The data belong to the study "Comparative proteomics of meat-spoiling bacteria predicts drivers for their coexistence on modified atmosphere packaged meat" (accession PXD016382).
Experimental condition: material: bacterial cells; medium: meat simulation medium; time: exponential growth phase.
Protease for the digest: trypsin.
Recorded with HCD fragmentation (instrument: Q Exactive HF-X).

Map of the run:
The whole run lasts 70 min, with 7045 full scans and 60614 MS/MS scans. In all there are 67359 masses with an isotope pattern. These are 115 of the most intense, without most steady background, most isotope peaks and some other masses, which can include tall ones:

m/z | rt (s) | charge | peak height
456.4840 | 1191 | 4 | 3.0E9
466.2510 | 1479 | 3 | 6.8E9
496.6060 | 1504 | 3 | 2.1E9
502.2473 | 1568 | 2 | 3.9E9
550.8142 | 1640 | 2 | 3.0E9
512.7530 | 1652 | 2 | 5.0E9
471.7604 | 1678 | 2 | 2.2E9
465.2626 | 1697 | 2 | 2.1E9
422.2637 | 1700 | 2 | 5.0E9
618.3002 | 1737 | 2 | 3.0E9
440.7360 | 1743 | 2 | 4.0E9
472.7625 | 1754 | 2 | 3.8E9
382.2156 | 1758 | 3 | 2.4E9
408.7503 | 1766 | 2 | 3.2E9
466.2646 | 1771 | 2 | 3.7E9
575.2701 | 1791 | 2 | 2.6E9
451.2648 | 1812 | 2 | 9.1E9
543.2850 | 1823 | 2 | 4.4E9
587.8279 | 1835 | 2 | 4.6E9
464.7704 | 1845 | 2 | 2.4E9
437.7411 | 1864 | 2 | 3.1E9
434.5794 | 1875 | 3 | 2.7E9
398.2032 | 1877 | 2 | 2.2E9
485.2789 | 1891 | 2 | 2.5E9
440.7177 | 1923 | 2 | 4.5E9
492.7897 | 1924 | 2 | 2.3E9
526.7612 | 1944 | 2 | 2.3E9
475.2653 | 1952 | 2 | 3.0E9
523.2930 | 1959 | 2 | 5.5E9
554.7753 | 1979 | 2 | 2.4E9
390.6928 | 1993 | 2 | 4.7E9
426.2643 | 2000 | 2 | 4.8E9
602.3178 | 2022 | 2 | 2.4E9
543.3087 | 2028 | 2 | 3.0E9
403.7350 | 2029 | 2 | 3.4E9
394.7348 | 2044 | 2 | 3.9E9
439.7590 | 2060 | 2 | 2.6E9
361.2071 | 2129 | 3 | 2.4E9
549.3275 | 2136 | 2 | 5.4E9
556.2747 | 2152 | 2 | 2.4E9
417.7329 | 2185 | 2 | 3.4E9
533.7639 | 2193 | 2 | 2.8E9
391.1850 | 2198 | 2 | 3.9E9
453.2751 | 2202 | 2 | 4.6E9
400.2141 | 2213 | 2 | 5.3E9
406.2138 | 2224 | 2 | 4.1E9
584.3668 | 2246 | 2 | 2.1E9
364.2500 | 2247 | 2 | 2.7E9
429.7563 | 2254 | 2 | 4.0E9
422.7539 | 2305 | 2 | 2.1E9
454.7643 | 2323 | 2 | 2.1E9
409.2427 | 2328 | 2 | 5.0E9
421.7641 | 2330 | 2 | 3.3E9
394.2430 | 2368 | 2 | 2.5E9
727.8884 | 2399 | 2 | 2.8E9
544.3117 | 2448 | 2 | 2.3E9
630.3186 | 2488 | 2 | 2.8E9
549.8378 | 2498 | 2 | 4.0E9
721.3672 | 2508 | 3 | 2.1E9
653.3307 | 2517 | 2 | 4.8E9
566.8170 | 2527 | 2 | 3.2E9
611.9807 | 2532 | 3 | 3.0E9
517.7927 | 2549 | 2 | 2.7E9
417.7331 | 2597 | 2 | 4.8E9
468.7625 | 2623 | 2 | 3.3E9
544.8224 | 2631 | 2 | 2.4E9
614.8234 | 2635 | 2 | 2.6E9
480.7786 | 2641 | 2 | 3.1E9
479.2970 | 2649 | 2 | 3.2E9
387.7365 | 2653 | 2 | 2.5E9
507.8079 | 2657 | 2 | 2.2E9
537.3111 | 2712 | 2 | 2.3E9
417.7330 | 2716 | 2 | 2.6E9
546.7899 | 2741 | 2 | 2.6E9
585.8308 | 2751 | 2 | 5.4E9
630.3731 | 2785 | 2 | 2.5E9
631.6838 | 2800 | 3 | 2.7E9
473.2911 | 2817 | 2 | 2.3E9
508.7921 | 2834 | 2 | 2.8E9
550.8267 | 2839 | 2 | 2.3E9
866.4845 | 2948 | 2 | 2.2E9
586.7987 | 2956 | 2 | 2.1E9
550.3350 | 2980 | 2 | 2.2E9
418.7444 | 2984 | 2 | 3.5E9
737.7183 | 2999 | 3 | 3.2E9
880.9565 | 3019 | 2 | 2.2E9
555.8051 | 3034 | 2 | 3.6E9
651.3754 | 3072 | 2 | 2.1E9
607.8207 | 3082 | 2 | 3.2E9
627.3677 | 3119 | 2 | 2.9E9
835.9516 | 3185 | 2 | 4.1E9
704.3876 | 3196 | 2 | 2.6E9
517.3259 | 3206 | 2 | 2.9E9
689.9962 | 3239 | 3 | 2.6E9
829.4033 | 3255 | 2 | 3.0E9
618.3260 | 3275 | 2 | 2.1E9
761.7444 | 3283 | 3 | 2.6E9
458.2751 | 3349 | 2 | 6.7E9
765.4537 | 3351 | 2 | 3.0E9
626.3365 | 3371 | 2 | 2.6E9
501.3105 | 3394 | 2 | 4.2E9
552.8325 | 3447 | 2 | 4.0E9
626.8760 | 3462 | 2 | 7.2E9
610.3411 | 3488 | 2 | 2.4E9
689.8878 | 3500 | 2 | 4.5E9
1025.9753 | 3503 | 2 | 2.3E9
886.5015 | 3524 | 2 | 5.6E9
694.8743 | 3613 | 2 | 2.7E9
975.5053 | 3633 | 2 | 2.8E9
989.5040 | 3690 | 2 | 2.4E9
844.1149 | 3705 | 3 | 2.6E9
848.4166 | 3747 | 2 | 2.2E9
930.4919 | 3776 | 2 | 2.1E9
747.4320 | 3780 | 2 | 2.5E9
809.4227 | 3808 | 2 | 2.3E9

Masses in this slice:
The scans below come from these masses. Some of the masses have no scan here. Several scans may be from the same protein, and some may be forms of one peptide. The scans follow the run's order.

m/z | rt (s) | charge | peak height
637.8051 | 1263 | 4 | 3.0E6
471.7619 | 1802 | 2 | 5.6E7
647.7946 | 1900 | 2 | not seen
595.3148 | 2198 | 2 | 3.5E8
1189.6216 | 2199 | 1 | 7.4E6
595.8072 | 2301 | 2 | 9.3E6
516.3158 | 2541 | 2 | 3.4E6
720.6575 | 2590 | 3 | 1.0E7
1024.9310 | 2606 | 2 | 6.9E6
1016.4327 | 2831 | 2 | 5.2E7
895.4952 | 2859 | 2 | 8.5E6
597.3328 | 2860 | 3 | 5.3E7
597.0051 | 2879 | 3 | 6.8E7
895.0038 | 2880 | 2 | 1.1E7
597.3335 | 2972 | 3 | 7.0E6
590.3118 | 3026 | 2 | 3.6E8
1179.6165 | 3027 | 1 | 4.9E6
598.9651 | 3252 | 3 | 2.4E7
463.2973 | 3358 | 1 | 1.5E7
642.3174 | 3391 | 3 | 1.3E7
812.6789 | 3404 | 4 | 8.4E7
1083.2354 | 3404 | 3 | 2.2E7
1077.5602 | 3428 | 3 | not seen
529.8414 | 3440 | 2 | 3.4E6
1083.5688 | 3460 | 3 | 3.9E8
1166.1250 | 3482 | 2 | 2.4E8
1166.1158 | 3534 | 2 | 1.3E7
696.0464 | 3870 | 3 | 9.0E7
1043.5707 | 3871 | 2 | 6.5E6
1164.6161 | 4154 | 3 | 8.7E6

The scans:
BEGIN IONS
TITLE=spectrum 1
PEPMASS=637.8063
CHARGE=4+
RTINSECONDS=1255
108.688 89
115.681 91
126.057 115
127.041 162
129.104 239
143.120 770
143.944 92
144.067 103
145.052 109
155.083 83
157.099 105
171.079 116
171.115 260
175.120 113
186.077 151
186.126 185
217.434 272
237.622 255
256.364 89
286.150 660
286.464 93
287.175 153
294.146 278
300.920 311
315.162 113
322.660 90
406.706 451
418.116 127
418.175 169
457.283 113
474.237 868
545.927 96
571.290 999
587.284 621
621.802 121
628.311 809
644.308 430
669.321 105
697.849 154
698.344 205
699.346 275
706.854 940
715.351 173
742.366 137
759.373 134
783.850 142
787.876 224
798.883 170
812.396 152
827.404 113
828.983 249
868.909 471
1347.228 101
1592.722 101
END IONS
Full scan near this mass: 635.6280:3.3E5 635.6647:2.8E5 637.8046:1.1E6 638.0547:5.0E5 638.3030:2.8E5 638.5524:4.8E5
Peak annotations: no ion series assigned
Candidates: no confident match

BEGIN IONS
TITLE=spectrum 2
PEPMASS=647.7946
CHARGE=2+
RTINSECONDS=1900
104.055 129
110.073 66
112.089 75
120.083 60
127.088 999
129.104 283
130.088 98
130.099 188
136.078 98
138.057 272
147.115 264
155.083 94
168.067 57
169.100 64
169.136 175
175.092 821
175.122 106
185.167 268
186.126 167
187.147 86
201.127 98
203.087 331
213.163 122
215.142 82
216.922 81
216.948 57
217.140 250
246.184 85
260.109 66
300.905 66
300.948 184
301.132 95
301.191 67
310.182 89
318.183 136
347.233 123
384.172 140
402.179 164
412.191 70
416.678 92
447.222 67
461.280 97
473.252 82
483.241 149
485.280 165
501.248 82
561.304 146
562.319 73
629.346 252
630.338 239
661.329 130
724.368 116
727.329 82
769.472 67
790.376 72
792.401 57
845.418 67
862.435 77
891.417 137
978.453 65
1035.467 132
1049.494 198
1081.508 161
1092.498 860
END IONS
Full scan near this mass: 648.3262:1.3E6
Peak annotations:
147.115 y1 +K
310.182 y2 +Y
473.252 y3 +Y
661.329 y5 +TS
790.376 y6 +E
891.417 y7 +T
978.453 y8 +S
1035.467 y9 +G
1092.498 y10 +G
203.087 b2 +AM
260.109 b3 +G
129.104 y1-H2O
130.088 y1-NH3
175.092 a2
104.055 imm(M)
136.078 imm(Y)
Candidates:
- AMGGSTETSYYK | almost certain, 99%

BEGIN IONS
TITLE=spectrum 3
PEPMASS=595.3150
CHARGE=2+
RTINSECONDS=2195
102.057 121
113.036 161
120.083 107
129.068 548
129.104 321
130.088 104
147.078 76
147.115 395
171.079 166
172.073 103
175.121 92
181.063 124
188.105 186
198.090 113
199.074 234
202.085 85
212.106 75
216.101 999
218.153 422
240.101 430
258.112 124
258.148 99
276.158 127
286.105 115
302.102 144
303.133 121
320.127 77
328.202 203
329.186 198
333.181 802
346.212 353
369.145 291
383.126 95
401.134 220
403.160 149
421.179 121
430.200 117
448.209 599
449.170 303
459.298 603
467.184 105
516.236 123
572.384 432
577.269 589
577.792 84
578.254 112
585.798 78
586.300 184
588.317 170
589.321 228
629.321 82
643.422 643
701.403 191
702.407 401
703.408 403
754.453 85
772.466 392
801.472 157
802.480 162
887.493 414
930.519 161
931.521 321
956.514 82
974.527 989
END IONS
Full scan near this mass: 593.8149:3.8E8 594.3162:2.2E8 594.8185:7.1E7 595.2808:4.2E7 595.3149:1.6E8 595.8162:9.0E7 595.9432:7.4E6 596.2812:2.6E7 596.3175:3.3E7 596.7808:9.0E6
Peak annotations:
147.115 y1 +K
218.153 y2 +A
346.212 y3 +Q
459.298 y4 +L
572.384 y5 +L
643.422 y6 +A
772.466 y7 +E
887.493 y8 +D
974.527 y9 +S
216.101 b2 +TN
303.133 b3 +S
129.104 y1-H2O
130.088 y1-NH3
328.202 y3-H2O
329.186 y3-NH3
754.453 y7-H2O
956.514 y9-H2O
198.090 b2-H2O
199.074 b2-NH3
286.105 b3-NH3
401.134 b4-NH3
188.105 a2
202.085 int. NS
102.057 imm(E)
Candidates:
- TNSDEALLQAK | almost certain, 99%

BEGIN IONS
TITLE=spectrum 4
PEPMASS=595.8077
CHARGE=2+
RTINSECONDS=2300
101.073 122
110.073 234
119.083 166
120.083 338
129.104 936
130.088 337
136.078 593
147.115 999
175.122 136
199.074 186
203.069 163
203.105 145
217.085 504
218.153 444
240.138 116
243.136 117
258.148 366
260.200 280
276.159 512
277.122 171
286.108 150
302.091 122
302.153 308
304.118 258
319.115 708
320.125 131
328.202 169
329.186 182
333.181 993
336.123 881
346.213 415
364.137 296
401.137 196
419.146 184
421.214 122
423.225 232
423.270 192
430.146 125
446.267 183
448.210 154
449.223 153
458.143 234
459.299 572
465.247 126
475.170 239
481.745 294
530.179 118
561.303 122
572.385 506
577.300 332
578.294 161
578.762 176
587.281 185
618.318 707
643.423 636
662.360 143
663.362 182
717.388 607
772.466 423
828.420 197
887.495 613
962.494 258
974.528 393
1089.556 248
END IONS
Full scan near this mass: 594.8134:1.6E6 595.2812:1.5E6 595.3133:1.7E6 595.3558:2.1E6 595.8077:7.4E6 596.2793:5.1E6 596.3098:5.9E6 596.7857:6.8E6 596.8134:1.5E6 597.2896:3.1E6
Against scan 3, this peptide measures about 0.99 Da heavier. The peaks in common include that scan's y2, y3, y4, y5, y6, y7, y8 and y9. Moved by the same mass: scan 3's b2 to 217.085, b3 to 304.118.
Peak annotations:
147.115 y1 +K
218.153 y2 +A
346.213 y3 +Q
459.299 y4 +L
572.385 y5 +L
643.423 y6 +A
772.466 y7 +E
887.495 y8 +D
974.528 y9 +S
1089.556 y10 +N(deam)
217.085 b2 +TN(deam)
304.118 b3 +S
419.146 b4 +D
129.104 y1-H2O
130.088 y1-NH3
328.202 y3-H2O
329.186 y3-NH3
199.074 b2-H2O
286.108 b3-H2O
401.137 b4-H2O
530.179 b5-H2O
101.073 imm(Q)
Candidates:
- TN(deam)SDEALLQAK | almost certain, 99%

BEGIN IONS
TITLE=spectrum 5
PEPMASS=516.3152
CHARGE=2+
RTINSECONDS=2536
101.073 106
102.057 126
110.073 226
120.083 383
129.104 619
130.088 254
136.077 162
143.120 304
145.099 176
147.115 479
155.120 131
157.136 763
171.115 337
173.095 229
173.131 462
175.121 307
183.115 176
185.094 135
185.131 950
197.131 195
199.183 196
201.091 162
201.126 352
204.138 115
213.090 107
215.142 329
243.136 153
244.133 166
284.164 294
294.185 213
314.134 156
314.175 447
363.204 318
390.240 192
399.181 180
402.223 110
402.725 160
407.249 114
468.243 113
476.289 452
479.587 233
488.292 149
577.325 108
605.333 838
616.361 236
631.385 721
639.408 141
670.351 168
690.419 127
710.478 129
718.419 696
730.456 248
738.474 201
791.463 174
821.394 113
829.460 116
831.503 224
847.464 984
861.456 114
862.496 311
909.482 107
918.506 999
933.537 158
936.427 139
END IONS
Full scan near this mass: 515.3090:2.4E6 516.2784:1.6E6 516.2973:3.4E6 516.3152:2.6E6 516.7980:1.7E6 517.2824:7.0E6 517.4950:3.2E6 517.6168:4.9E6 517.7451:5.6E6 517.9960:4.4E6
Peak annotations:
147.115 y1 +K
204.138 y2 +G
390.240 y4 +SV
631.385 y7 +GAI
730.456 y8 +V
831.503 y9 +T
201.126 b2 +LS
129.104 y1-H2O
130.088 y1-NH3
407.249 y9-H2O 2+
183.115 b2-H2O
284.164 b3-H2O
173.131 a2
Candidates:
- LSTVGAISVGK | almost certain, 99%

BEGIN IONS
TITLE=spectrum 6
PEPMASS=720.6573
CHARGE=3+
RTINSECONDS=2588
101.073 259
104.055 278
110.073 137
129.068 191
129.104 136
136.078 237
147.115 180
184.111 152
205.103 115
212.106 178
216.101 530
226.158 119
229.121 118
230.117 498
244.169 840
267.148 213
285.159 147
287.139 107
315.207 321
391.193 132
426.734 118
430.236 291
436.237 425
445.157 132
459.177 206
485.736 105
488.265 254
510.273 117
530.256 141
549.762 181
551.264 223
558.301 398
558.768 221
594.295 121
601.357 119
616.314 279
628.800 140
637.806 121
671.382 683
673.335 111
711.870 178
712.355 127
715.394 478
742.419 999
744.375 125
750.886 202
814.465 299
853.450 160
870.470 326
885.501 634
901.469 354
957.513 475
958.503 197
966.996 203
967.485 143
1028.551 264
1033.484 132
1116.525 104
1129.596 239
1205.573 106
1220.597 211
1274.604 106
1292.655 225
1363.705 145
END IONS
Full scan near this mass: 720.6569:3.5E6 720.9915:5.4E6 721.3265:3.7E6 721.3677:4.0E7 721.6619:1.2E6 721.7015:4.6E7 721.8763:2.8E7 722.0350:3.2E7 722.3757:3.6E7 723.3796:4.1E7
Peak annotations:
147.115 y1 +K
1220.597 y11
216.101 b2 +TN
104.055 imm(M)
136.078 imm(Y)
Candidates:
- TNMDEFAMGGSTETSYYKK | about even, 60%
- something else | about even, 40%

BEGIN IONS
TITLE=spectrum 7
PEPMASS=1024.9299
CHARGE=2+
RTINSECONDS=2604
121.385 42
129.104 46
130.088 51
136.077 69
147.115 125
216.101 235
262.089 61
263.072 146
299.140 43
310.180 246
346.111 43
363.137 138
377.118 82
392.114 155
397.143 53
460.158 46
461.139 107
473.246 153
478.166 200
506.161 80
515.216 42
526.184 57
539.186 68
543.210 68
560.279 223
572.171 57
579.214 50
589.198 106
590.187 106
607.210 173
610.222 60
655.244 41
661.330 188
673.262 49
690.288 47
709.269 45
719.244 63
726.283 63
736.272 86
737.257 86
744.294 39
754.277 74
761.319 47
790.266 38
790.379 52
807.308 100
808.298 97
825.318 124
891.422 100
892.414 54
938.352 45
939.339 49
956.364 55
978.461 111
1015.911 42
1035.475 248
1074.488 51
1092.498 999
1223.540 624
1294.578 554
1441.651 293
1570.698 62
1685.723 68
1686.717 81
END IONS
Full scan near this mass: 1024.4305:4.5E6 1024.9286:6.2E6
Peak annotations:
147.115 y1 +K
310.180 y2 +Y
473.246 y3 +Y
560.279 y4 +S
661.330 y5 +T
790.379 y6 +E
891.422 y7 +T
978.461 y8 +S
1035.475 y9 +G
1092.498 y10 +G
1223.540 y11 +M
1294.578 y12 +A
1441.651 y13 +F
1570.698 y14 +E
1685.723 y15 +D
216.101 b2 +TN
363.137 b3 +M(ox)
478.166 b4 +D
607.210 b5 +E
754.277 b6 +F
825.318 b7 +A
956.364 b8 +M
129.104 y1-H2O
130.088 y1-NH3
1074.488 y10-H2O
299.140 b3-CH4SO
346.111 b3-NH3
460.158 b4-H2O
461.139 b4-NH3
543.210 b5-CH4SO
589.198 b5-H2O
590.187 b5-NH3
736.272 b6-H2O
737.257 b6-NH3
761.319 b7-CH4SO
807.308 b7-H2O
808.298 b7-NH3
938.352 b8-H2O
939.339 b8-NH3
579.214 a5
726.283 a6
1015.911 precursor-NH3 2+
262.089 int. NM(ox)
263.072 int. M(ox)D
377.118 int. NM(ox)D
506.161 int. NM(ox)DE
515.216 int. TSYY
539.186 int. M(ox)DEF
136.077 imm(Y)
1686.717 y15 isotope
Candidates:
- TNM(ox)DEFAMGGSTETSYYK with an M+1 precursor | almost certain, 99%

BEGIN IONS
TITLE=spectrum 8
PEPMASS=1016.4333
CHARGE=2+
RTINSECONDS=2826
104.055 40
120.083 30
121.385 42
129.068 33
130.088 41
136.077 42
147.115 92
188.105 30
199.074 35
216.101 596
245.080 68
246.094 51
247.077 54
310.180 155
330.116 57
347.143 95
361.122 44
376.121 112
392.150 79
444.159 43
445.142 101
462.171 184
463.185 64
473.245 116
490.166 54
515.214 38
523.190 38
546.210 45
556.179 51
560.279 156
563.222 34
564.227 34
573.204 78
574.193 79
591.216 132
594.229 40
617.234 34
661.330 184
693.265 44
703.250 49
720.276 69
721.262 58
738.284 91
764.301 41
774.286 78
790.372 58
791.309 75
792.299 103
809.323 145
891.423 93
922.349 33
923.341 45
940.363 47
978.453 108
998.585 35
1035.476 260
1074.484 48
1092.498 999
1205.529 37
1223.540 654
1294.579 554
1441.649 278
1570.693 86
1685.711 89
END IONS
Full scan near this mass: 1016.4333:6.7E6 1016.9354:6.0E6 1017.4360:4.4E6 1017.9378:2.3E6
Compared with scan 2, this peptide measures about 737.28 Da heavier. Recurring here: scan 2's y2, y3, y5, y6, y7, y8, y9 and y10. Shifted by that mass: scan 2's b2 to 940.363 (b8 here).
Peak annotations:
147.115 y1 +K
310.180 y2 +Y
473.245 y3 +Y
560.279 y4 +S
661.330 y5 +T
790.372 y6 +E
891.423 y7 +T
978.453 y8 +S
1035.476 y9 +G
1092.498 y10 +G
1223.540 y11 +M
1294.579 y12 +A
1441.649 y13 +F
1570.693 y14 +E
1685.711 y15 +D
216.101 b2 +TN
347.143 b3 +M
462.171 b4 +D
591.216 b5 +E
738.284 b6 +F
809.323 b7 +A
940.363 b8 +M
130.088 y1-NH3
1074.484 y10-H2O
1205.529 y11-H2O
199.074 b2-NH3
330.116 b3-NH3
444.159 b4-H2O
445.142 b4-NH3
573.204 b5-H2O
574.193 b5-NH3
720.276 b6-H2O
721.262 b6-NH3
791.309 b7-H2O
792.299 b7-NH3
922.349 b8-H2O
923.341 b8-NH3
188.105 a2
563.222 a5
245.080 int. DE
246.094 int. NM
247.077 int. MD
361.122 int. NMD
376.121 int. MDE
392.150 int. DEF
463.185 int. DEFA
490.166 int. NMDE
523.190 int. MDEF
104.055 imm(M)
120.083 imm(F)
136.077 imm(Y)
Candidates:
- TNMDEFAMGGSTETSYYK | almost certain, 99%

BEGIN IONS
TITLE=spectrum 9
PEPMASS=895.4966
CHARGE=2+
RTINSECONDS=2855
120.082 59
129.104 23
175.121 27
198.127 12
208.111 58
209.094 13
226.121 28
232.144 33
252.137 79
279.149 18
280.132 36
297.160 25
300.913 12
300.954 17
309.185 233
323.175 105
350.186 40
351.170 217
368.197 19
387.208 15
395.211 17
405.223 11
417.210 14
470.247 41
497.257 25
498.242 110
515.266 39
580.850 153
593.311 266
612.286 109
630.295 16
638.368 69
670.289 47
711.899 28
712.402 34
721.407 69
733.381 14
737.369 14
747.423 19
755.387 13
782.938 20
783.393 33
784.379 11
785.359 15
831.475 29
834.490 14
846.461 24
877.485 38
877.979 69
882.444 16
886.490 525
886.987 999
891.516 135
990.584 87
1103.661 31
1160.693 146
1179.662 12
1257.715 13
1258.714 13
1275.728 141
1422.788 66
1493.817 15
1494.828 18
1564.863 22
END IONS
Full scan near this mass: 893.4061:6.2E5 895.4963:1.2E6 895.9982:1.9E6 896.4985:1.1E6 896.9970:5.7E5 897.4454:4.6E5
Peak annotations:
175.121 y1 +R
232.144 y2 +G
395.211 y3 +Y
593.311 y5 +PT
721.407 y6 +K
834.490 y7 +L
891.516 y8 +G
990.584 y9 +V
1103.661 y10 +I
1160.693 y11 +G
580.850 y11 2+
1275.728 y12 +N(deam)
638.368 y12 2+
1422.788 y13 +F
711.899 y13 2+
1493.817 y14 +A
747.423 y14 2+
1564.863 y15 +A
782.938 y15 2+
226.121 b2 +QP
297.160 b3 +A
368.197 b4 +A
515.266 b5 +F
630.295 b6 +N(deam)
1257.715 y12-H2O
208.111 b2-H2O
209.094 b2-NH3
279.149 b3-H2O
280.132 b3-NH3
350.186 b4-H2O
351.170 b4-NH3
497.257 b5-H2O
498.242 b5-NH3
612.286 b6-H2O
670.289 b7-NH3
882.444 b9-NH3
1179.662 b12-H2O
198.127 a2
886.490 precursor-H2O 2+
886.987 precursor-NH3 2+
387.208 int. PAAF
120.082 imm(F)
712.402 y13 2+ isotope
1258.714 y12-H2O isotope
1494.828 y14 isotope
Candidates:
- QPAAFN(deam)GIVGLKPTYGR | almost certain, 99%

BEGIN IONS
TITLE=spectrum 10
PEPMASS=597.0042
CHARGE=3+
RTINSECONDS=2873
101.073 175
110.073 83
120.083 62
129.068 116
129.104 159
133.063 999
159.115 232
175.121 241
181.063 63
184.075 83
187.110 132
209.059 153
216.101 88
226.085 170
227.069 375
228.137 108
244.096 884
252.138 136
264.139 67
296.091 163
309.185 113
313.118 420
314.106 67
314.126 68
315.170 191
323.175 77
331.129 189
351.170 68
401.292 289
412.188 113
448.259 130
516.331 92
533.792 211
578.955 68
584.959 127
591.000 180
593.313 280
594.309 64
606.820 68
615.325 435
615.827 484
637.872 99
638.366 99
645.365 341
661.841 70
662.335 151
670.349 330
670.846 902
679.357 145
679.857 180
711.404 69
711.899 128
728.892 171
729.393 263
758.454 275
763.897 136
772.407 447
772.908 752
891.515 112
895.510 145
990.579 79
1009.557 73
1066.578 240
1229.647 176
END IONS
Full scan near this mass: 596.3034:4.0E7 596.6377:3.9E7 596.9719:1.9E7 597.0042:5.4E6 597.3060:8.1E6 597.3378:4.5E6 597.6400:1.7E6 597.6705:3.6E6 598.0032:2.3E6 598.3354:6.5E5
Relative to scan 9, the neutral mass is about 0.99 Da lighter. Recurring here: that scan's y1, y5, y8 and y9. Shifted by that mass, divided by the ion's charge: that scan's y12 2+ to 637.872, y13 2+ to 711.404.
Peak annotations:
175.121 y1 +R
593.313 y5
891.515 y8 +GLK
990.579 y9 +V
637.872 y12 2+ +NGI
711.404 y13 2+ +F
351.170 b4-NH3
638.366 b13-H2O 2+
101.073 a1
591.000 precursor-H2O 3+
120.083 imm(F)
Candidates:
- QPAAFNGIVGLKPTYGR | highly likely, 90%
Likely interfering peptide: DQSVQYGNHIEDLIR (3+), giving b2 244.096, b3 331.129, y3 401.292, y5 645.365, y6 758.454, y7 895.510, y8 1009.557, y9 1066.578, y10 1229.647

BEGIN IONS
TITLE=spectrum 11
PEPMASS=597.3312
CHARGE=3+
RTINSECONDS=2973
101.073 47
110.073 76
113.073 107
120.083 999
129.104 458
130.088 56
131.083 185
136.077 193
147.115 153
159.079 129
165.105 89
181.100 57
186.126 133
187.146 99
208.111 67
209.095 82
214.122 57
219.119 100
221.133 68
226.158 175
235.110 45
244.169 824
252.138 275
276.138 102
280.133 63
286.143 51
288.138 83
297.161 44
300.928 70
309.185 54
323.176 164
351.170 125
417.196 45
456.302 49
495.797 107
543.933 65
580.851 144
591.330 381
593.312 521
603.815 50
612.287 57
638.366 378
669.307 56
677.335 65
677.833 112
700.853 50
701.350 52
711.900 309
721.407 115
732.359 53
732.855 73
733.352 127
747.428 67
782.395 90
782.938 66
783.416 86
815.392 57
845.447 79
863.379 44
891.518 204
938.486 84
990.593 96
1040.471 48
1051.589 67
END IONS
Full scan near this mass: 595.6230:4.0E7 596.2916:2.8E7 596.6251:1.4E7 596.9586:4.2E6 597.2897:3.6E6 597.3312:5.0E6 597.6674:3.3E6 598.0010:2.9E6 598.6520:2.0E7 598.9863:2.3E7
The same neutral mass as scan 9, in a different charge state, but 2 min later. Recurring here: scan 9's y5, y6, y8, y9, y11 2+, y12 2+, y13 2+ and y15 2+.
Peak annotations:
593.312 y5
721.407 y6 +K
891.518 y8 +GL
990.593 y9 +V
495.797 y9 2+
580.851 y11 2+ +GI
638.366 y12 2+ +N(deam)
711.900 y13 2+ +F
782.938 y15 2+ +AA
297.161 b3 +QPA
208.111 b2-H2O
209.095 b2-NH3
280.133 b3-NH3
351.170 b4-NH3
612.287 b6-H2O
669.307 b7-H2O
782.395 b8-H2O
938.486 b10-H2O
101.073 a1
591.330 precursor-H2O 3+
226.158 int. KP
286.143 int. N(deam)GI
120.083 imm(F)
136.077 imm(Y)
Candidates:
- QPAAFN(deam)GIVGLKPTYGR | almost certain, 99%

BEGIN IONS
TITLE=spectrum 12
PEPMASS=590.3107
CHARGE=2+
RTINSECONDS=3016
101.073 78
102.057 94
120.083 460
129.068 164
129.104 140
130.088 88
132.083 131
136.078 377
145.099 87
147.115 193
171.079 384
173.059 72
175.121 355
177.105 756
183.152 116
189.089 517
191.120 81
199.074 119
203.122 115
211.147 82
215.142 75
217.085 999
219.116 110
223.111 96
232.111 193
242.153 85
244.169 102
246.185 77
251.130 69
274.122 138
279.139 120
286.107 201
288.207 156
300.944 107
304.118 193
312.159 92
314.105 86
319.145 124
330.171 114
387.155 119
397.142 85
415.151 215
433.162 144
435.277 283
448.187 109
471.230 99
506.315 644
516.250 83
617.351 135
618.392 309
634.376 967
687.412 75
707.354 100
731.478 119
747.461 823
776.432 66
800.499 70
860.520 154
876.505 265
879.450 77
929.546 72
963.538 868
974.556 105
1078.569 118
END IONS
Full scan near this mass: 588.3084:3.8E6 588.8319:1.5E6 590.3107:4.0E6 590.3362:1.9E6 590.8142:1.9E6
Peak annotations:
175.121 y1 +R
288.207 y2 +I
435.277 y3 +F
506.315 y4 +A
634.376 y5 +Q
747.461 y6 +L
876.505 y7 +E
963.538 y8 +S
1078.569 y9 +D
217.085 b2 +TD
304.118 b3 +S
433.162 b4 +E
617.351 y5-NH3
199.074 b2-H2O
286.107 b3-H2O
415.151 b4-H2O
189.089 a2
191.120 int. AF-CO
219.116 int. AF
242.153 int. LQ
312.159 int. SEL-H2O
330.171 int. SEL
101.073 imm(Q)
102.057 imm(E)
120.083 imm(F)
Candidates:
- TDSELQAFIR | almost certain, 99%

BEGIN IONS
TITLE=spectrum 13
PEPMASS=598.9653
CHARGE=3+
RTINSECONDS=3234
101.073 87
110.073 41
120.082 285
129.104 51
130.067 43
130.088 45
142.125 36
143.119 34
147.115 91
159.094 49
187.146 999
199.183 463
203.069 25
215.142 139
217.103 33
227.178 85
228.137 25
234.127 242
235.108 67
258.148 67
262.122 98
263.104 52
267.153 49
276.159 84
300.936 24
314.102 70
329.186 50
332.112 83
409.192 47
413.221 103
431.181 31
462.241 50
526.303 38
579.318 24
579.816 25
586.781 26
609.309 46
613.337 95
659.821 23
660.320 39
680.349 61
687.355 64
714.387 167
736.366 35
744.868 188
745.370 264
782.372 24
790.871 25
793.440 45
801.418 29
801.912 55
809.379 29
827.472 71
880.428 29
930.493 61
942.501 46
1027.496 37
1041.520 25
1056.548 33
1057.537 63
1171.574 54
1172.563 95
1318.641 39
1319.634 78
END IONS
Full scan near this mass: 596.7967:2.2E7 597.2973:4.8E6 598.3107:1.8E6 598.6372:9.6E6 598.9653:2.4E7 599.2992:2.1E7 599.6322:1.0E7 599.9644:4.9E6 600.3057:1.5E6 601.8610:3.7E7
Peak annotations:
147.115 y1 +K
276.159 y2 +E
413.221 y3 +H
526.303 y4 +L
613.337 y5 +S
714.387 y6 +T
827.472 y7 +L
942.501 y8 +D
1057.537 y9 +N(deam)
1172.563 y10 +D
586.781 y10 2+
1319.634 y11 +F
660.320 y11 2+
790.871 y13 2+ +NF
215.142 b2 +TI
329.186 b3 +N
129.104 y1-H2O
130.088 y1-NH3
258.148 y2-H2O
130.067 y2-NH3 2+
782.372 y13-NH3 2+
187.146 a2
228.137 int. IN
234.127 int. NF-CO
235.108 int. FD-CO
262.122 int. NF
263.104 int. FD
409.192 int. NFF
110.073 imm(H)
120.082 imm(F)
Candidates:
- TINFFDN(deam)DLTSLHEK | highly likely, 95%

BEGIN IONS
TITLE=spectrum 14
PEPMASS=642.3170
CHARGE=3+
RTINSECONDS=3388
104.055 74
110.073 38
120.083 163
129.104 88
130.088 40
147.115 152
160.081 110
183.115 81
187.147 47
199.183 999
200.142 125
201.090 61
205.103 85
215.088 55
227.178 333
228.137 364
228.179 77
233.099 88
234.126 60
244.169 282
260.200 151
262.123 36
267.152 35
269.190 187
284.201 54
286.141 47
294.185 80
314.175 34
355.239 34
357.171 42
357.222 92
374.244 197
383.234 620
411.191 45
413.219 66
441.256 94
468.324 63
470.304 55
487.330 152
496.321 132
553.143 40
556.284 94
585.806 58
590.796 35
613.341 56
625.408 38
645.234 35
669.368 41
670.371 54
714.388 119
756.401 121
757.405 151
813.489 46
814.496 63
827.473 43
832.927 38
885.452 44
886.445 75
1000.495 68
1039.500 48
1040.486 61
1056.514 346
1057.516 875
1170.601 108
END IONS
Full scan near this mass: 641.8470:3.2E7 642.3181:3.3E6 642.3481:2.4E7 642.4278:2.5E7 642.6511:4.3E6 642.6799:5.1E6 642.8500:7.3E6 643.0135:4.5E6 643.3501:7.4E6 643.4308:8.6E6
Relative to scan 13, this peptide measures about 130.06 Da heavier. Shared peaks include scan 13's y1, y3, y5, y6 and y7.
Peak annotations:
147.115 y1 +K
413.219 y3 +HE
613.341 y5 +SL
714.388 y6 +T
827.473 y7 +L
233.099 b2 +MT
129.104 y1-H2O
130.088 y1-NH3
215.088 b2-H2O
205.103 a2
104.055 imm(M)
110.073 imm(H)
120.083 imm(F)
Candidates:
- MTINFFDNDLTSLHEK | highly likely, 90%
Likely interfering peptide: LLGNESIDFFK (2+), giving b2 227.178, b3 284.201, y2 294.185, y3 441.256, y4 556.284, y5 669.368, y6 756.401, y7 885.452, y9 1056.514

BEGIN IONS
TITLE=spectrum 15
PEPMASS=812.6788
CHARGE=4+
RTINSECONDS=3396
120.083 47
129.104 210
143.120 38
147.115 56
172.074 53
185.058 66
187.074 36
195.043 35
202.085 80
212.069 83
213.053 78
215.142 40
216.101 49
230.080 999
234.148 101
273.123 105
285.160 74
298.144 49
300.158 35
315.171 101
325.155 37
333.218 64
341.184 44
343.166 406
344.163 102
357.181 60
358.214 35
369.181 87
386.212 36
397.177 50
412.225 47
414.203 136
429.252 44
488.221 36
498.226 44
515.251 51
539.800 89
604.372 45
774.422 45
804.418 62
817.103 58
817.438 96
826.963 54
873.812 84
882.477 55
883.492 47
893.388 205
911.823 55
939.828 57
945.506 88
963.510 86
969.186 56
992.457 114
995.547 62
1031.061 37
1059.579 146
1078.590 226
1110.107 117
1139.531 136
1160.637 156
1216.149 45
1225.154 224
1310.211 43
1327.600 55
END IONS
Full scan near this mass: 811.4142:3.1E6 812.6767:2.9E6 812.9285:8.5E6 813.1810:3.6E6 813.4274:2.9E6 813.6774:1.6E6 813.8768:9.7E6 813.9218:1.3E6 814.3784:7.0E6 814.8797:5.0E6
Peak annotations:
147.115 y1 +K
234.148 y2 +S
333.218 y3 +V
604.372 y6 +ATV
882.477 y8 +YD
1078.590 y10 +PV
539.800 y10 2+
826.963 y15 2+
883.492 y16 2+ +I
995.547 y18 2+ +SH
1031.061 y19 2+ +A
1059.579 y20 2+ +G
1110.107 y21 2+ +T
1160.637 y22 2+ +T
1225.154 y23 2+ +E
817.103 y23 3+
1310.211 y25 2+ +GI
873.812 y25 3+
911.823 y26 3+ +N
945.506 y27 3+ +T
969.186 y28 3+ +A
230.080 b2 +DN
343.166 b3 +L
414.203 b4 +A
515.251 b5 +T
129.104 y1-H2O
1216.149 y23-H2O 2+
212.069 b2-H2O
213.053 b2-NH3
325.155 b3-H2O
397.177 b4-NH3
498.226 b5-NH3
202.085 a2
315.171 a3
386.212 a4
172.074 int. NG
187.074 int. EG
216.101 int. TN
273.123 int. TNG
285.160 int. NGI
300.158 int. GIE
344.163 int. ATNG
120.083 imm(F)
817.438 y23 3+ isotope
Candidates:
- DNLATNGIETTGASHILEGFKPVYDATVVSK | almost certain, 99%

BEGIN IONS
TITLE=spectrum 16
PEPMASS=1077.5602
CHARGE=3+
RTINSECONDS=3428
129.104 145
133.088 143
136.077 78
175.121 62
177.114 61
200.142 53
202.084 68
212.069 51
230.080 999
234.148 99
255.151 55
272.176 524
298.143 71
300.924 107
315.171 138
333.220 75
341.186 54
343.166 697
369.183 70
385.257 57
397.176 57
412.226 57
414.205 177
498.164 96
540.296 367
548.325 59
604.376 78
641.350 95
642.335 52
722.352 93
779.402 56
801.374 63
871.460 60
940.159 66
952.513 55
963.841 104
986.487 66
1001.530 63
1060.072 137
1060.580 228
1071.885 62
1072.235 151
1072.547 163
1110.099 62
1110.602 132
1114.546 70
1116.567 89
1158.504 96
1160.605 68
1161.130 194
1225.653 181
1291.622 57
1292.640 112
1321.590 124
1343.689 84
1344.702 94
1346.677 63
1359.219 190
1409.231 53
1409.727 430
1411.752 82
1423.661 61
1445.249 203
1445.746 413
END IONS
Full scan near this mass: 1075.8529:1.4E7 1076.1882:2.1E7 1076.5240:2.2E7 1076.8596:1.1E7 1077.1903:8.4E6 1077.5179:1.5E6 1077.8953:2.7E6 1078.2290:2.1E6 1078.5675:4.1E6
Peak annotations:
234.148 y2 +SK
333.220 y3 +V
604.376 y6 +ATV
1110.099 y21 2+
1160.605 y22 2+ +T
1409.231 y27 2+
230.080 b2 +DN
343.166 b3 +L
414.205 b4 +A
129.104 y1-H2O
1060.580 y10-H2O
212.069 b2-H2O
397.176 b4-NH3
1116.567 b22-H2O 2+
202.084 a2
315.171 a3
1071.885 precursor-NH3 3+
369.183 int. TN(-nh3)GI
136.077 imm(Y)
1110.602 y21 2+ isotope
Candidates:
- DNLATN(-nh3)GIETTGASHILEGFKPVYDATVVSK | less likely, 35%
- something else | more likely than not, 65%

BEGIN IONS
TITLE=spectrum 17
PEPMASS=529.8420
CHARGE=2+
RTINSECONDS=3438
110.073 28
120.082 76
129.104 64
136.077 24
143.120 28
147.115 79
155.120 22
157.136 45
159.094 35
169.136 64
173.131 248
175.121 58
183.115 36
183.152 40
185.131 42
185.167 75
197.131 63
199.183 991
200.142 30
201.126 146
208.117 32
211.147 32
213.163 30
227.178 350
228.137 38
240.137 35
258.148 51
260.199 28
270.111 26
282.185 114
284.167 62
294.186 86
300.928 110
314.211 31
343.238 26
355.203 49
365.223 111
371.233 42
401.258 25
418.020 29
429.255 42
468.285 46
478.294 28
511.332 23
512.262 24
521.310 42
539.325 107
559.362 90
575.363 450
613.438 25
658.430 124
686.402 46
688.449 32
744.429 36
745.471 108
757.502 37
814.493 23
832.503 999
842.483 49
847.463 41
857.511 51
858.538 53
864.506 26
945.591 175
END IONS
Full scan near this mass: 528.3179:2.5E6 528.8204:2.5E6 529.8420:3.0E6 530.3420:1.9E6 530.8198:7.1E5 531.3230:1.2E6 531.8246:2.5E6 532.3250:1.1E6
Peak annotations:
147.115 y1 +K
294.186 y2 +F
365.223 y3 +A
575.363 y5 +PL
688.449 y6 +L
745.471 y7 +G
832.503 y8 +S
945.591 y9 +L
227.178 b2 +IL
314.211 b3 +S
371.233 b4 +G
129.104 y1-H2O
814.493 y8-H2O
199.183 a2
343.238 a4
157.136 int. LA-CO
173.131 int. LS-CO
183.115 int. LS-H2O
183.152 int. LP-CO
185.131 int. LA
201.126 int. LS
211.147 int. LP
240.137 int. LSG-H2O
258.148 int. LSG
282.185 int. PLA
355.203 int. SGLP
429.255 int. PLAF
120.082 imm(F)
Candidates:
- ILSGLPLAFK | almost certain, 99%

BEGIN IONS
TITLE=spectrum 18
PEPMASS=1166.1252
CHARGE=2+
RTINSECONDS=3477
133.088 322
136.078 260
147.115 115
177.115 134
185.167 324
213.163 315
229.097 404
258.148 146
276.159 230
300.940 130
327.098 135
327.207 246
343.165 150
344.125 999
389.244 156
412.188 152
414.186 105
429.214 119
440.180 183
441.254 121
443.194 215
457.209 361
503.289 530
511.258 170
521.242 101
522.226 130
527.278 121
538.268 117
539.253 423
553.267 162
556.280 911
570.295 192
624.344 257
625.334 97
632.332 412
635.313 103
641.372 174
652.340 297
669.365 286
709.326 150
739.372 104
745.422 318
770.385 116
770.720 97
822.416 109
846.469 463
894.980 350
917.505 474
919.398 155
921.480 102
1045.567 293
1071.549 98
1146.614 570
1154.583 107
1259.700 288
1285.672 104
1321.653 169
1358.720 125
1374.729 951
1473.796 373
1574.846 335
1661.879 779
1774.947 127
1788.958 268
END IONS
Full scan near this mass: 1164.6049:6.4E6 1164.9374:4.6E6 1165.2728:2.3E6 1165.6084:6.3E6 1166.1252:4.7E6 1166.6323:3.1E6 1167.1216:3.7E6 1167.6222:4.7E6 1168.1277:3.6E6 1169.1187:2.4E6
Peak annotations:
147.115 y1 +K
276.159 y2 +E
389.244 y3 +I
503.289 y4 +N
632.332 y5 +E
745.422 y6 +L
846.469 y7 +T
917.505 y8 +A
1045.567 y9 +Q
1146.614 y10 +T
1259.700 y11 +L
1374.729 y12 +D
1473.796 y13 +V
1574.846 y14 +T
1661.879 y15 +S
213.163 b2 +LV
327.207 b3 +N
441.254 b4 +N
556.280 b5 +D
669.365 b6 +I
1071.549 b10
1285.672 b12 +LT
258.148 y2-H2O
538.268 b5-H2O
539.253 b5-NH3
652.340 b6-NH3
739.372 b7-NH3
185.167 a2
641.372 a6
229.097 int. NN
343.165 int. NDI
344.125 int. NND
443.194 int. VNND
457.209 int. NNDI
Candidates:
- LVNNDISTVDLTQATLENIEK with an M+1 precursor | almost certain, 99%

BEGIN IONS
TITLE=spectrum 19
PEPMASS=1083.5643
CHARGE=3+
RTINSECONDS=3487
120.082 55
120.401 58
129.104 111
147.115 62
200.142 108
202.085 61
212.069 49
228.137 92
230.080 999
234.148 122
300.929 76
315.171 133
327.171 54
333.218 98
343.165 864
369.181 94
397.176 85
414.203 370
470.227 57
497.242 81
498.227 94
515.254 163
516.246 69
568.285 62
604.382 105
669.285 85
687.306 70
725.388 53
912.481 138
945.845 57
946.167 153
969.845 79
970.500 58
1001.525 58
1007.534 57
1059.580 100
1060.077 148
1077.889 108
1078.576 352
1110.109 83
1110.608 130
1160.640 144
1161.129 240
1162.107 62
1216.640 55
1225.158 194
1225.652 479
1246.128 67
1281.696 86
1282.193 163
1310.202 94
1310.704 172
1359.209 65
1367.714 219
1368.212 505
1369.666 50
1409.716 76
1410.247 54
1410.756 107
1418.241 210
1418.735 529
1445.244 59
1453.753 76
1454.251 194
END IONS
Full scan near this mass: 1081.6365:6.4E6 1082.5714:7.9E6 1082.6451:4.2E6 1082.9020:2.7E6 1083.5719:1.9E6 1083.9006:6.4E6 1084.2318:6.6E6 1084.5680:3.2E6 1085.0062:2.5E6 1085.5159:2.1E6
Compared with scan 15, this peptide measures about 0.98 Da heavier. Recurring here: that scan's y2, y3, y6, y20 2+, y21 2+, y22 2+, y23 2+ and y25 2+.
Peak annotations:
147.115 y1 +K
234.148 y2 +S
333.218 y3 +V
604.382 y6 +ATV
1059.580 y20 2+
1110.109 y21 2+ +T
1160.640 y22 2+ +T
1225.158 y23 2+ +E
1281.696 y24 2+ +I
1310.202 y25 2+ +G
1367.714 y26 2+ +N(deam)
1418.241 y27 2+ +T
1453.753 y28 2+ +A
230.080 b2 +DN
343.165 b3 +L
414.203 b4 +A
515.254 b5 +T
687.306 b7 +N(deam)G
129.104 y1-H2O
1216.640 y23-NH3 2+
1359.209 y26-NH3 2+
1409.716 y27-NH3 2+
1445.244 y28-NH3 2+
212.069 b2-H2O
397.176 b4-NH3
497.242 b5-H2O
498.227 b5-NH3
669.285 b7-H2O
202.085 a2
315.171 a3
1077.889 precursor-NH3 3+
200.142 int. NL-CO
228.137 int. NL
120.082 imm(F)
1060.077 y20 2+ isotope
1110.608 y21 2+ isotope
1225.652 y23 2+ isotope
1282.193 y24 2+ isotope
1310.704 y25 2+ isotope
1368.212 y26 2+ isotope
1418.735 y27 2+ isotope
1454.251 y28 2+ isotope
Candidates:
- DNLATN(deam)GIETTGASHILEGFKPVYDATVVSK | more likely than not, 80%
- something else | less likely, 20%

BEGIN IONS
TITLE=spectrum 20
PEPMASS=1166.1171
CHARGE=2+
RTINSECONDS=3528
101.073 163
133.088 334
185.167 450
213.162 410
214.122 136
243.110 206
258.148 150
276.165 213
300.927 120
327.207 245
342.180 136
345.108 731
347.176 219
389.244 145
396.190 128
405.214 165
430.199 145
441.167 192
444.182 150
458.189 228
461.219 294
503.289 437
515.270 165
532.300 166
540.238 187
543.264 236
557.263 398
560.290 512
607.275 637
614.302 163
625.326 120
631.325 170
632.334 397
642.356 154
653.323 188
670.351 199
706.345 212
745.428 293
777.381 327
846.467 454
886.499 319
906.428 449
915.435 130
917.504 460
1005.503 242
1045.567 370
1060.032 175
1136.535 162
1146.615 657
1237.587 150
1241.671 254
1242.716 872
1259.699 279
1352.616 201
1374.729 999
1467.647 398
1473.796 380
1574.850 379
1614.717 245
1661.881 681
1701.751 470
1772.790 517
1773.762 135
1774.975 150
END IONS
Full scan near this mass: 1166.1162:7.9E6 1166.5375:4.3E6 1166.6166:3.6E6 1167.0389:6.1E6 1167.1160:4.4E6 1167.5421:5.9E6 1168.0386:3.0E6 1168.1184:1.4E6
Peak annotations:
389.244 y3 +IEK
503.289 y4 +N
632.334 y5 +E
846.467 y7 +TL
917.504 y8 +A
1045.567 y9 +Q
1146.615 y10 +T
1259.699 y11 +L
1374.729 y12 +D
1473.796 y13 +V
1574.850 y14 +T
1661.881 y15 +S
1774.975 y16 +I
1060.032 y19 2+ +NN(deam)D
213.162 b2 +LV
327.207 b3 +N
557.263 b5 +N(deam)D
670.351 b6 +I
258.148 y2-H2O
540.238 b5-NH3
653.323 b6-NH3
185.167 a2
642.356 a6
214.122 int. VN
345.108 int. NN(deam)D
101.073 imm(Q)
Candidates:
- LVNN(deam)DISTVDLTQATLENIEK | more likely than not, 80%
- LVN(deam)NDISTVDLTQATLENIEK | less likely, 15%

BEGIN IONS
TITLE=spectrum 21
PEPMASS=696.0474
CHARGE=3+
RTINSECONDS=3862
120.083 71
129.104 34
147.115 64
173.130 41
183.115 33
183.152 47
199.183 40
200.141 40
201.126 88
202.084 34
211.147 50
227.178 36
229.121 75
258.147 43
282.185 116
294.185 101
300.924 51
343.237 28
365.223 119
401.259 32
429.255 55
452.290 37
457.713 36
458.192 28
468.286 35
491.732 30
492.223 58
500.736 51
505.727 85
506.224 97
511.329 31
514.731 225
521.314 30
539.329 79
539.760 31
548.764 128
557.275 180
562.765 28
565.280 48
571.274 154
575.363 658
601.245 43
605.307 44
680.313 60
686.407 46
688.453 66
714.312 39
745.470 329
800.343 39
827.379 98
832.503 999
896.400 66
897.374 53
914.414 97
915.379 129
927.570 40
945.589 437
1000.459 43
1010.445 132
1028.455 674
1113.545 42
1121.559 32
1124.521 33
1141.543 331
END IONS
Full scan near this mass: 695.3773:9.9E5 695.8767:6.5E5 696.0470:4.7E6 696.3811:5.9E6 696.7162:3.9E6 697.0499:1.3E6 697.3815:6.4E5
Against scan 17, the neutral mass is about 1027.45 Da heavier. Recurring here: that scan's y1, y2, y3, y5, y6, y7, y8 and y9.
Peak annotations:
147.115 y1 +K
294.185 y2 +F
365.223 y3 +A
183.115 y3 2+
575.363 y5 +PL
688.453 y6 +L
745.470 y7 +G
832.503 y8 +S
945.589 y9 +L
229.121 b2 +ID
565.280 b5 +AQH
680.313 b6 +D
827.379 b7 +F
914.414 b8 +S
457.713 b8 2+
1028.455 b9 +N
514.731 b9 2+
1141.543 b10 +I
571.274 b10 2+
129.104 y1-H2O
927.570 y9-H2O
896.400 b8-H2O
1010.445 b9-H2O
505.727 b9-H2O 2+
506.224 b9-NH3 2+
1124.521 b10-NH3
562.765 b10-NH3 2+
201.126 a2
1000.459 a9
1113.545 a10
183.152 int. LP-CO
199.183 int. IL-CO
202.084 int. SN
211.147 int. LP
227.178 int. IL
258.147 int. LSG
282.185 int. PLA
429.255 int. PLAF
120.083 imm(F)
Candidates:
- IDAQHDFSNILSGLPLAFK | almost certain, 99%

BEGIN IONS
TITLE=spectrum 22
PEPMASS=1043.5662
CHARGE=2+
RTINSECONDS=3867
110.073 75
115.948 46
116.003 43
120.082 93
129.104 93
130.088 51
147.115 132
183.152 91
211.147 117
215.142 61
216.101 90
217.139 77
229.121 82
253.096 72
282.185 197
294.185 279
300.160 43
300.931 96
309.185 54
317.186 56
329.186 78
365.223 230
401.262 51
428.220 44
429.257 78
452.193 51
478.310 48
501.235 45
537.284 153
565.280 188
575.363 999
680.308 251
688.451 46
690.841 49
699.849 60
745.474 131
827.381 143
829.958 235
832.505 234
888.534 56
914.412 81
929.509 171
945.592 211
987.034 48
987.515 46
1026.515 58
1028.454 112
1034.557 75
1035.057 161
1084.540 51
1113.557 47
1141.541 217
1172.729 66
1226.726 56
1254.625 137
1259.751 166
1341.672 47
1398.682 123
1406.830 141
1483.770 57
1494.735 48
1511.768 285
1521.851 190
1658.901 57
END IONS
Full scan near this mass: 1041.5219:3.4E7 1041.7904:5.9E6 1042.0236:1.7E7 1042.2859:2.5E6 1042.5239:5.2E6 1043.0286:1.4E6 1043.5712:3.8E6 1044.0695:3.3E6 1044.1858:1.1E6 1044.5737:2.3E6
The same neutral mass as scan 21, in a different charge state and at about the same time. Recurring here: scan 21's y1, y2, y3, y5, y6, y7, y8 and y9.
Peak annotations:
147.115 y1 +K
294.185 y2 +F
365.223 y3 +A
478.310 y4 +L
575.363 y5 +P
688.451 y6 +L
745.474 y7 +G
832.505 y8 +S
945.592 y9 +L
1172.729 y11 +NI
1259.751 y12 +S
1406.830 y13 +F
1521.851 y14 +D
1658.901 y15 +H
829.958 y15 2+
929.509 y17 2+ +AQ
987.034 y18 2+ +D
229.121 b2 +ID
300.160 b3 +A
428.220 b4 +Q
565.280 b5 +H
680.308 b6 +D
827.381 b7 +F
914.412 b8 +S
1028.454 b9 +N
1141.541 b10 +I
1254.625 b11 +L
1341.672 b12 +S
1398.682 b13 +G
699.849 b13 2+
1511.768 b14 +L
129.104 y1-H2O
130.088 y1-NH3
690.841 b13-H2O 2+
1494.735 b14-NH3
537.284 a5
1483.770 a14
1034.557 precursor-H2O 2+
1035.057 precursor-NH3 2+
183.152 int. LP-CO
211.147 int. LP
253.096 int. HD
282.185 int. PLA
429.257 int. PLAF
452.193 int. DAQH
110.073 imm(H)
120.082 imm(F)
Candidates:
- IDAQHDFSNILSGLPLAFK | almost certain, 99%

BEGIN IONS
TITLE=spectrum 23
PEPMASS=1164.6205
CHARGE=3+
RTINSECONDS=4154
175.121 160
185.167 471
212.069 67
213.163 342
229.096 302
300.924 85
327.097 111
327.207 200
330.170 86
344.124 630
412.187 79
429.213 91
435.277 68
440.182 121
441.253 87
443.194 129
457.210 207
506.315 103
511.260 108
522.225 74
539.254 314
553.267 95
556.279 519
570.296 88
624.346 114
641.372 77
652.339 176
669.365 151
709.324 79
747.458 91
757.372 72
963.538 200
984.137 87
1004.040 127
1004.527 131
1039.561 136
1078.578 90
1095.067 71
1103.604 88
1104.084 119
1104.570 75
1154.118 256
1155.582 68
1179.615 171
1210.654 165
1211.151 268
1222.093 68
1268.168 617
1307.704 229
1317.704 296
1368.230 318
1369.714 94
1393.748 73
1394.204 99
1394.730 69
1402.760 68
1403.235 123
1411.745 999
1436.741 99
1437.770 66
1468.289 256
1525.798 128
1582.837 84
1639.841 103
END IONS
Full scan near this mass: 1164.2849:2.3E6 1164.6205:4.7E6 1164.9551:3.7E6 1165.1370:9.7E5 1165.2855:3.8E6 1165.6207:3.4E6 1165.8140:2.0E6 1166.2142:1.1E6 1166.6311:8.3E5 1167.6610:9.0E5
Peak annotations:
175.121 y1 +R
435.277 y3 +FI
506.315 y4 +A
747.458 y6 +LQ
963.538 y8 +SE
1078.578 y9 +D
1179.615 y10 +T
1307.704 y11 +K
1004.040 y17 2+
1039.561 y18 2+ +A
1154.118 y20 2+ +TQ
1210.654 y21 2+ +L
1268.168 y22 2+ +D
1317.704 y23 2+ +V
1368.230 y24 2+ +T
1411.745 y25 2+ +S
1468.289 y26 2+ +I
1525.798 y27 2+ +D
1582.837 y28 2+ +N
1639.841 y29 2+ +N
213.163 b2 +LV
327.207 b3 +N
441.253 b4 +N
556.279 b5 +D
669.365 b6 +I
1095.067 y19-NH3 2+
1403.235 y25-NH3 2+
539.254 b5-NH3
652.339 b6-NH3
185.167 a2
641.372 a6
229.096 int. NN
330.170 int. DLT
344.124 int. NND
443.194 int. VNND
457.210 int. NNDI
1211.151 y21 2+ isotope
Candidates:
- LVNNDISTVDLTQATLENIEKTDSELQAFIR with an M+1 precursor | almost certain, 99%

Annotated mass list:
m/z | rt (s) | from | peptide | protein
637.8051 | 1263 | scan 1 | not assigned | -
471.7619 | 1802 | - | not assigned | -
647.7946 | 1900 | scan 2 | AMGGSTETSYYK | gatA
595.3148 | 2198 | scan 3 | TNSDEALLQAK | gatA
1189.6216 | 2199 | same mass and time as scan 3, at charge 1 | TNSDEALLQAK | gatA
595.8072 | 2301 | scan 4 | TN(deam)SDEALLQAK | gatA
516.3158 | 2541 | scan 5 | LSTVGAISVGK | gatA
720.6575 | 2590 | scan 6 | TNMDEFAMGGSTETSYYKK (uncertain) | gatA, if the peptide is right
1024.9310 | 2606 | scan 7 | TNM(ox)DEFAMGGSTETSYYK with an M+1 precursor | gatA
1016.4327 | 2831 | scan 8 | TNMDEFAMGGSTETSYYK | gatA
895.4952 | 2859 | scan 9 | QPAAFN(deam)GIVGLKPTYGR | gatA
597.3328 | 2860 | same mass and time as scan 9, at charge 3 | QPAAFN(deam)GIVGLKPTYGR | gatA
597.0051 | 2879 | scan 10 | QPAAFNGIVGLKPTYGR | gatA
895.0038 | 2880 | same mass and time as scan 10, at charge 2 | QPAAFNGIVGLKPTYGR | gatA
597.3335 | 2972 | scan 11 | QPAAFN(deam)GIVGLKPTYGR | gatA
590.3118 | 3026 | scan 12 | TDSELQAFIR | gatA
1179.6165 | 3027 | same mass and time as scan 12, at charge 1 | TDSELQAFIR | gatA
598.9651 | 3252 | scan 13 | TINFFDN(deam)DLTSLHEK | gatA
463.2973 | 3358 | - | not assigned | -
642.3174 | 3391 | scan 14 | MTINFFDNDLTSLHEK | gatA
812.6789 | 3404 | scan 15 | DNLATNGIETTGASHILEGFKPVYDATVVSK | gatA
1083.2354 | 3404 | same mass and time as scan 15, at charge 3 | DNLATNGIETTGASHILEGFKPVYDATVVSK | gatA
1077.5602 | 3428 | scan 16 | DNLATN(-nh3)GIETTGASHILEGFKPVYDATVVSK (only a guess) | gatA, if the peptide is right
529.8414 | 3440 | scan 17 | ILSGLPLAFK | gatA
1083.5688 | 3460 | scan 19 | DNLATN(deam)GIETTGASHILEGFKPVYDATVVSK (uncertain) | gatA, if the peptide is right
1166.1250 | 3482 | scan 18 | LVNNDISTVDLTQATLENIEK with an M+1 precursor | gatA
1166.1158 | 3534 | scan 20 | LVNN(deam)DISTVDLTQATLENIEK (site uncertain) | gatA
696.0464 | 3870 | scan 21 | IDAQHDFSNILSGLPLAFK | gatA
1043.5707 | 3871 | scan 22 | IDAQHDFSNILSGLPLAFK | gatA
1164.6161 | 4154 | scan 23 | LVNNDISTVDLTQATLENIEKTDSELQAFIR with an M+1 precursor | gatA

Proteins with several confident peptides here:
- Scans 2, 3, 4, 5, 7, 8, 9, 10, 11, 12, 13, 14, 15, 17, 18, 20, 21, 22 and 23: 13 peptides of Glutamyl-tRNA(Gln) amidotransferase subunit A (gatA, A0ABM9VA41). These scans cover residues 1-58, 60-138 and 180-196 of its 488 residues. Scans 6, 16 and 19 may belong here too.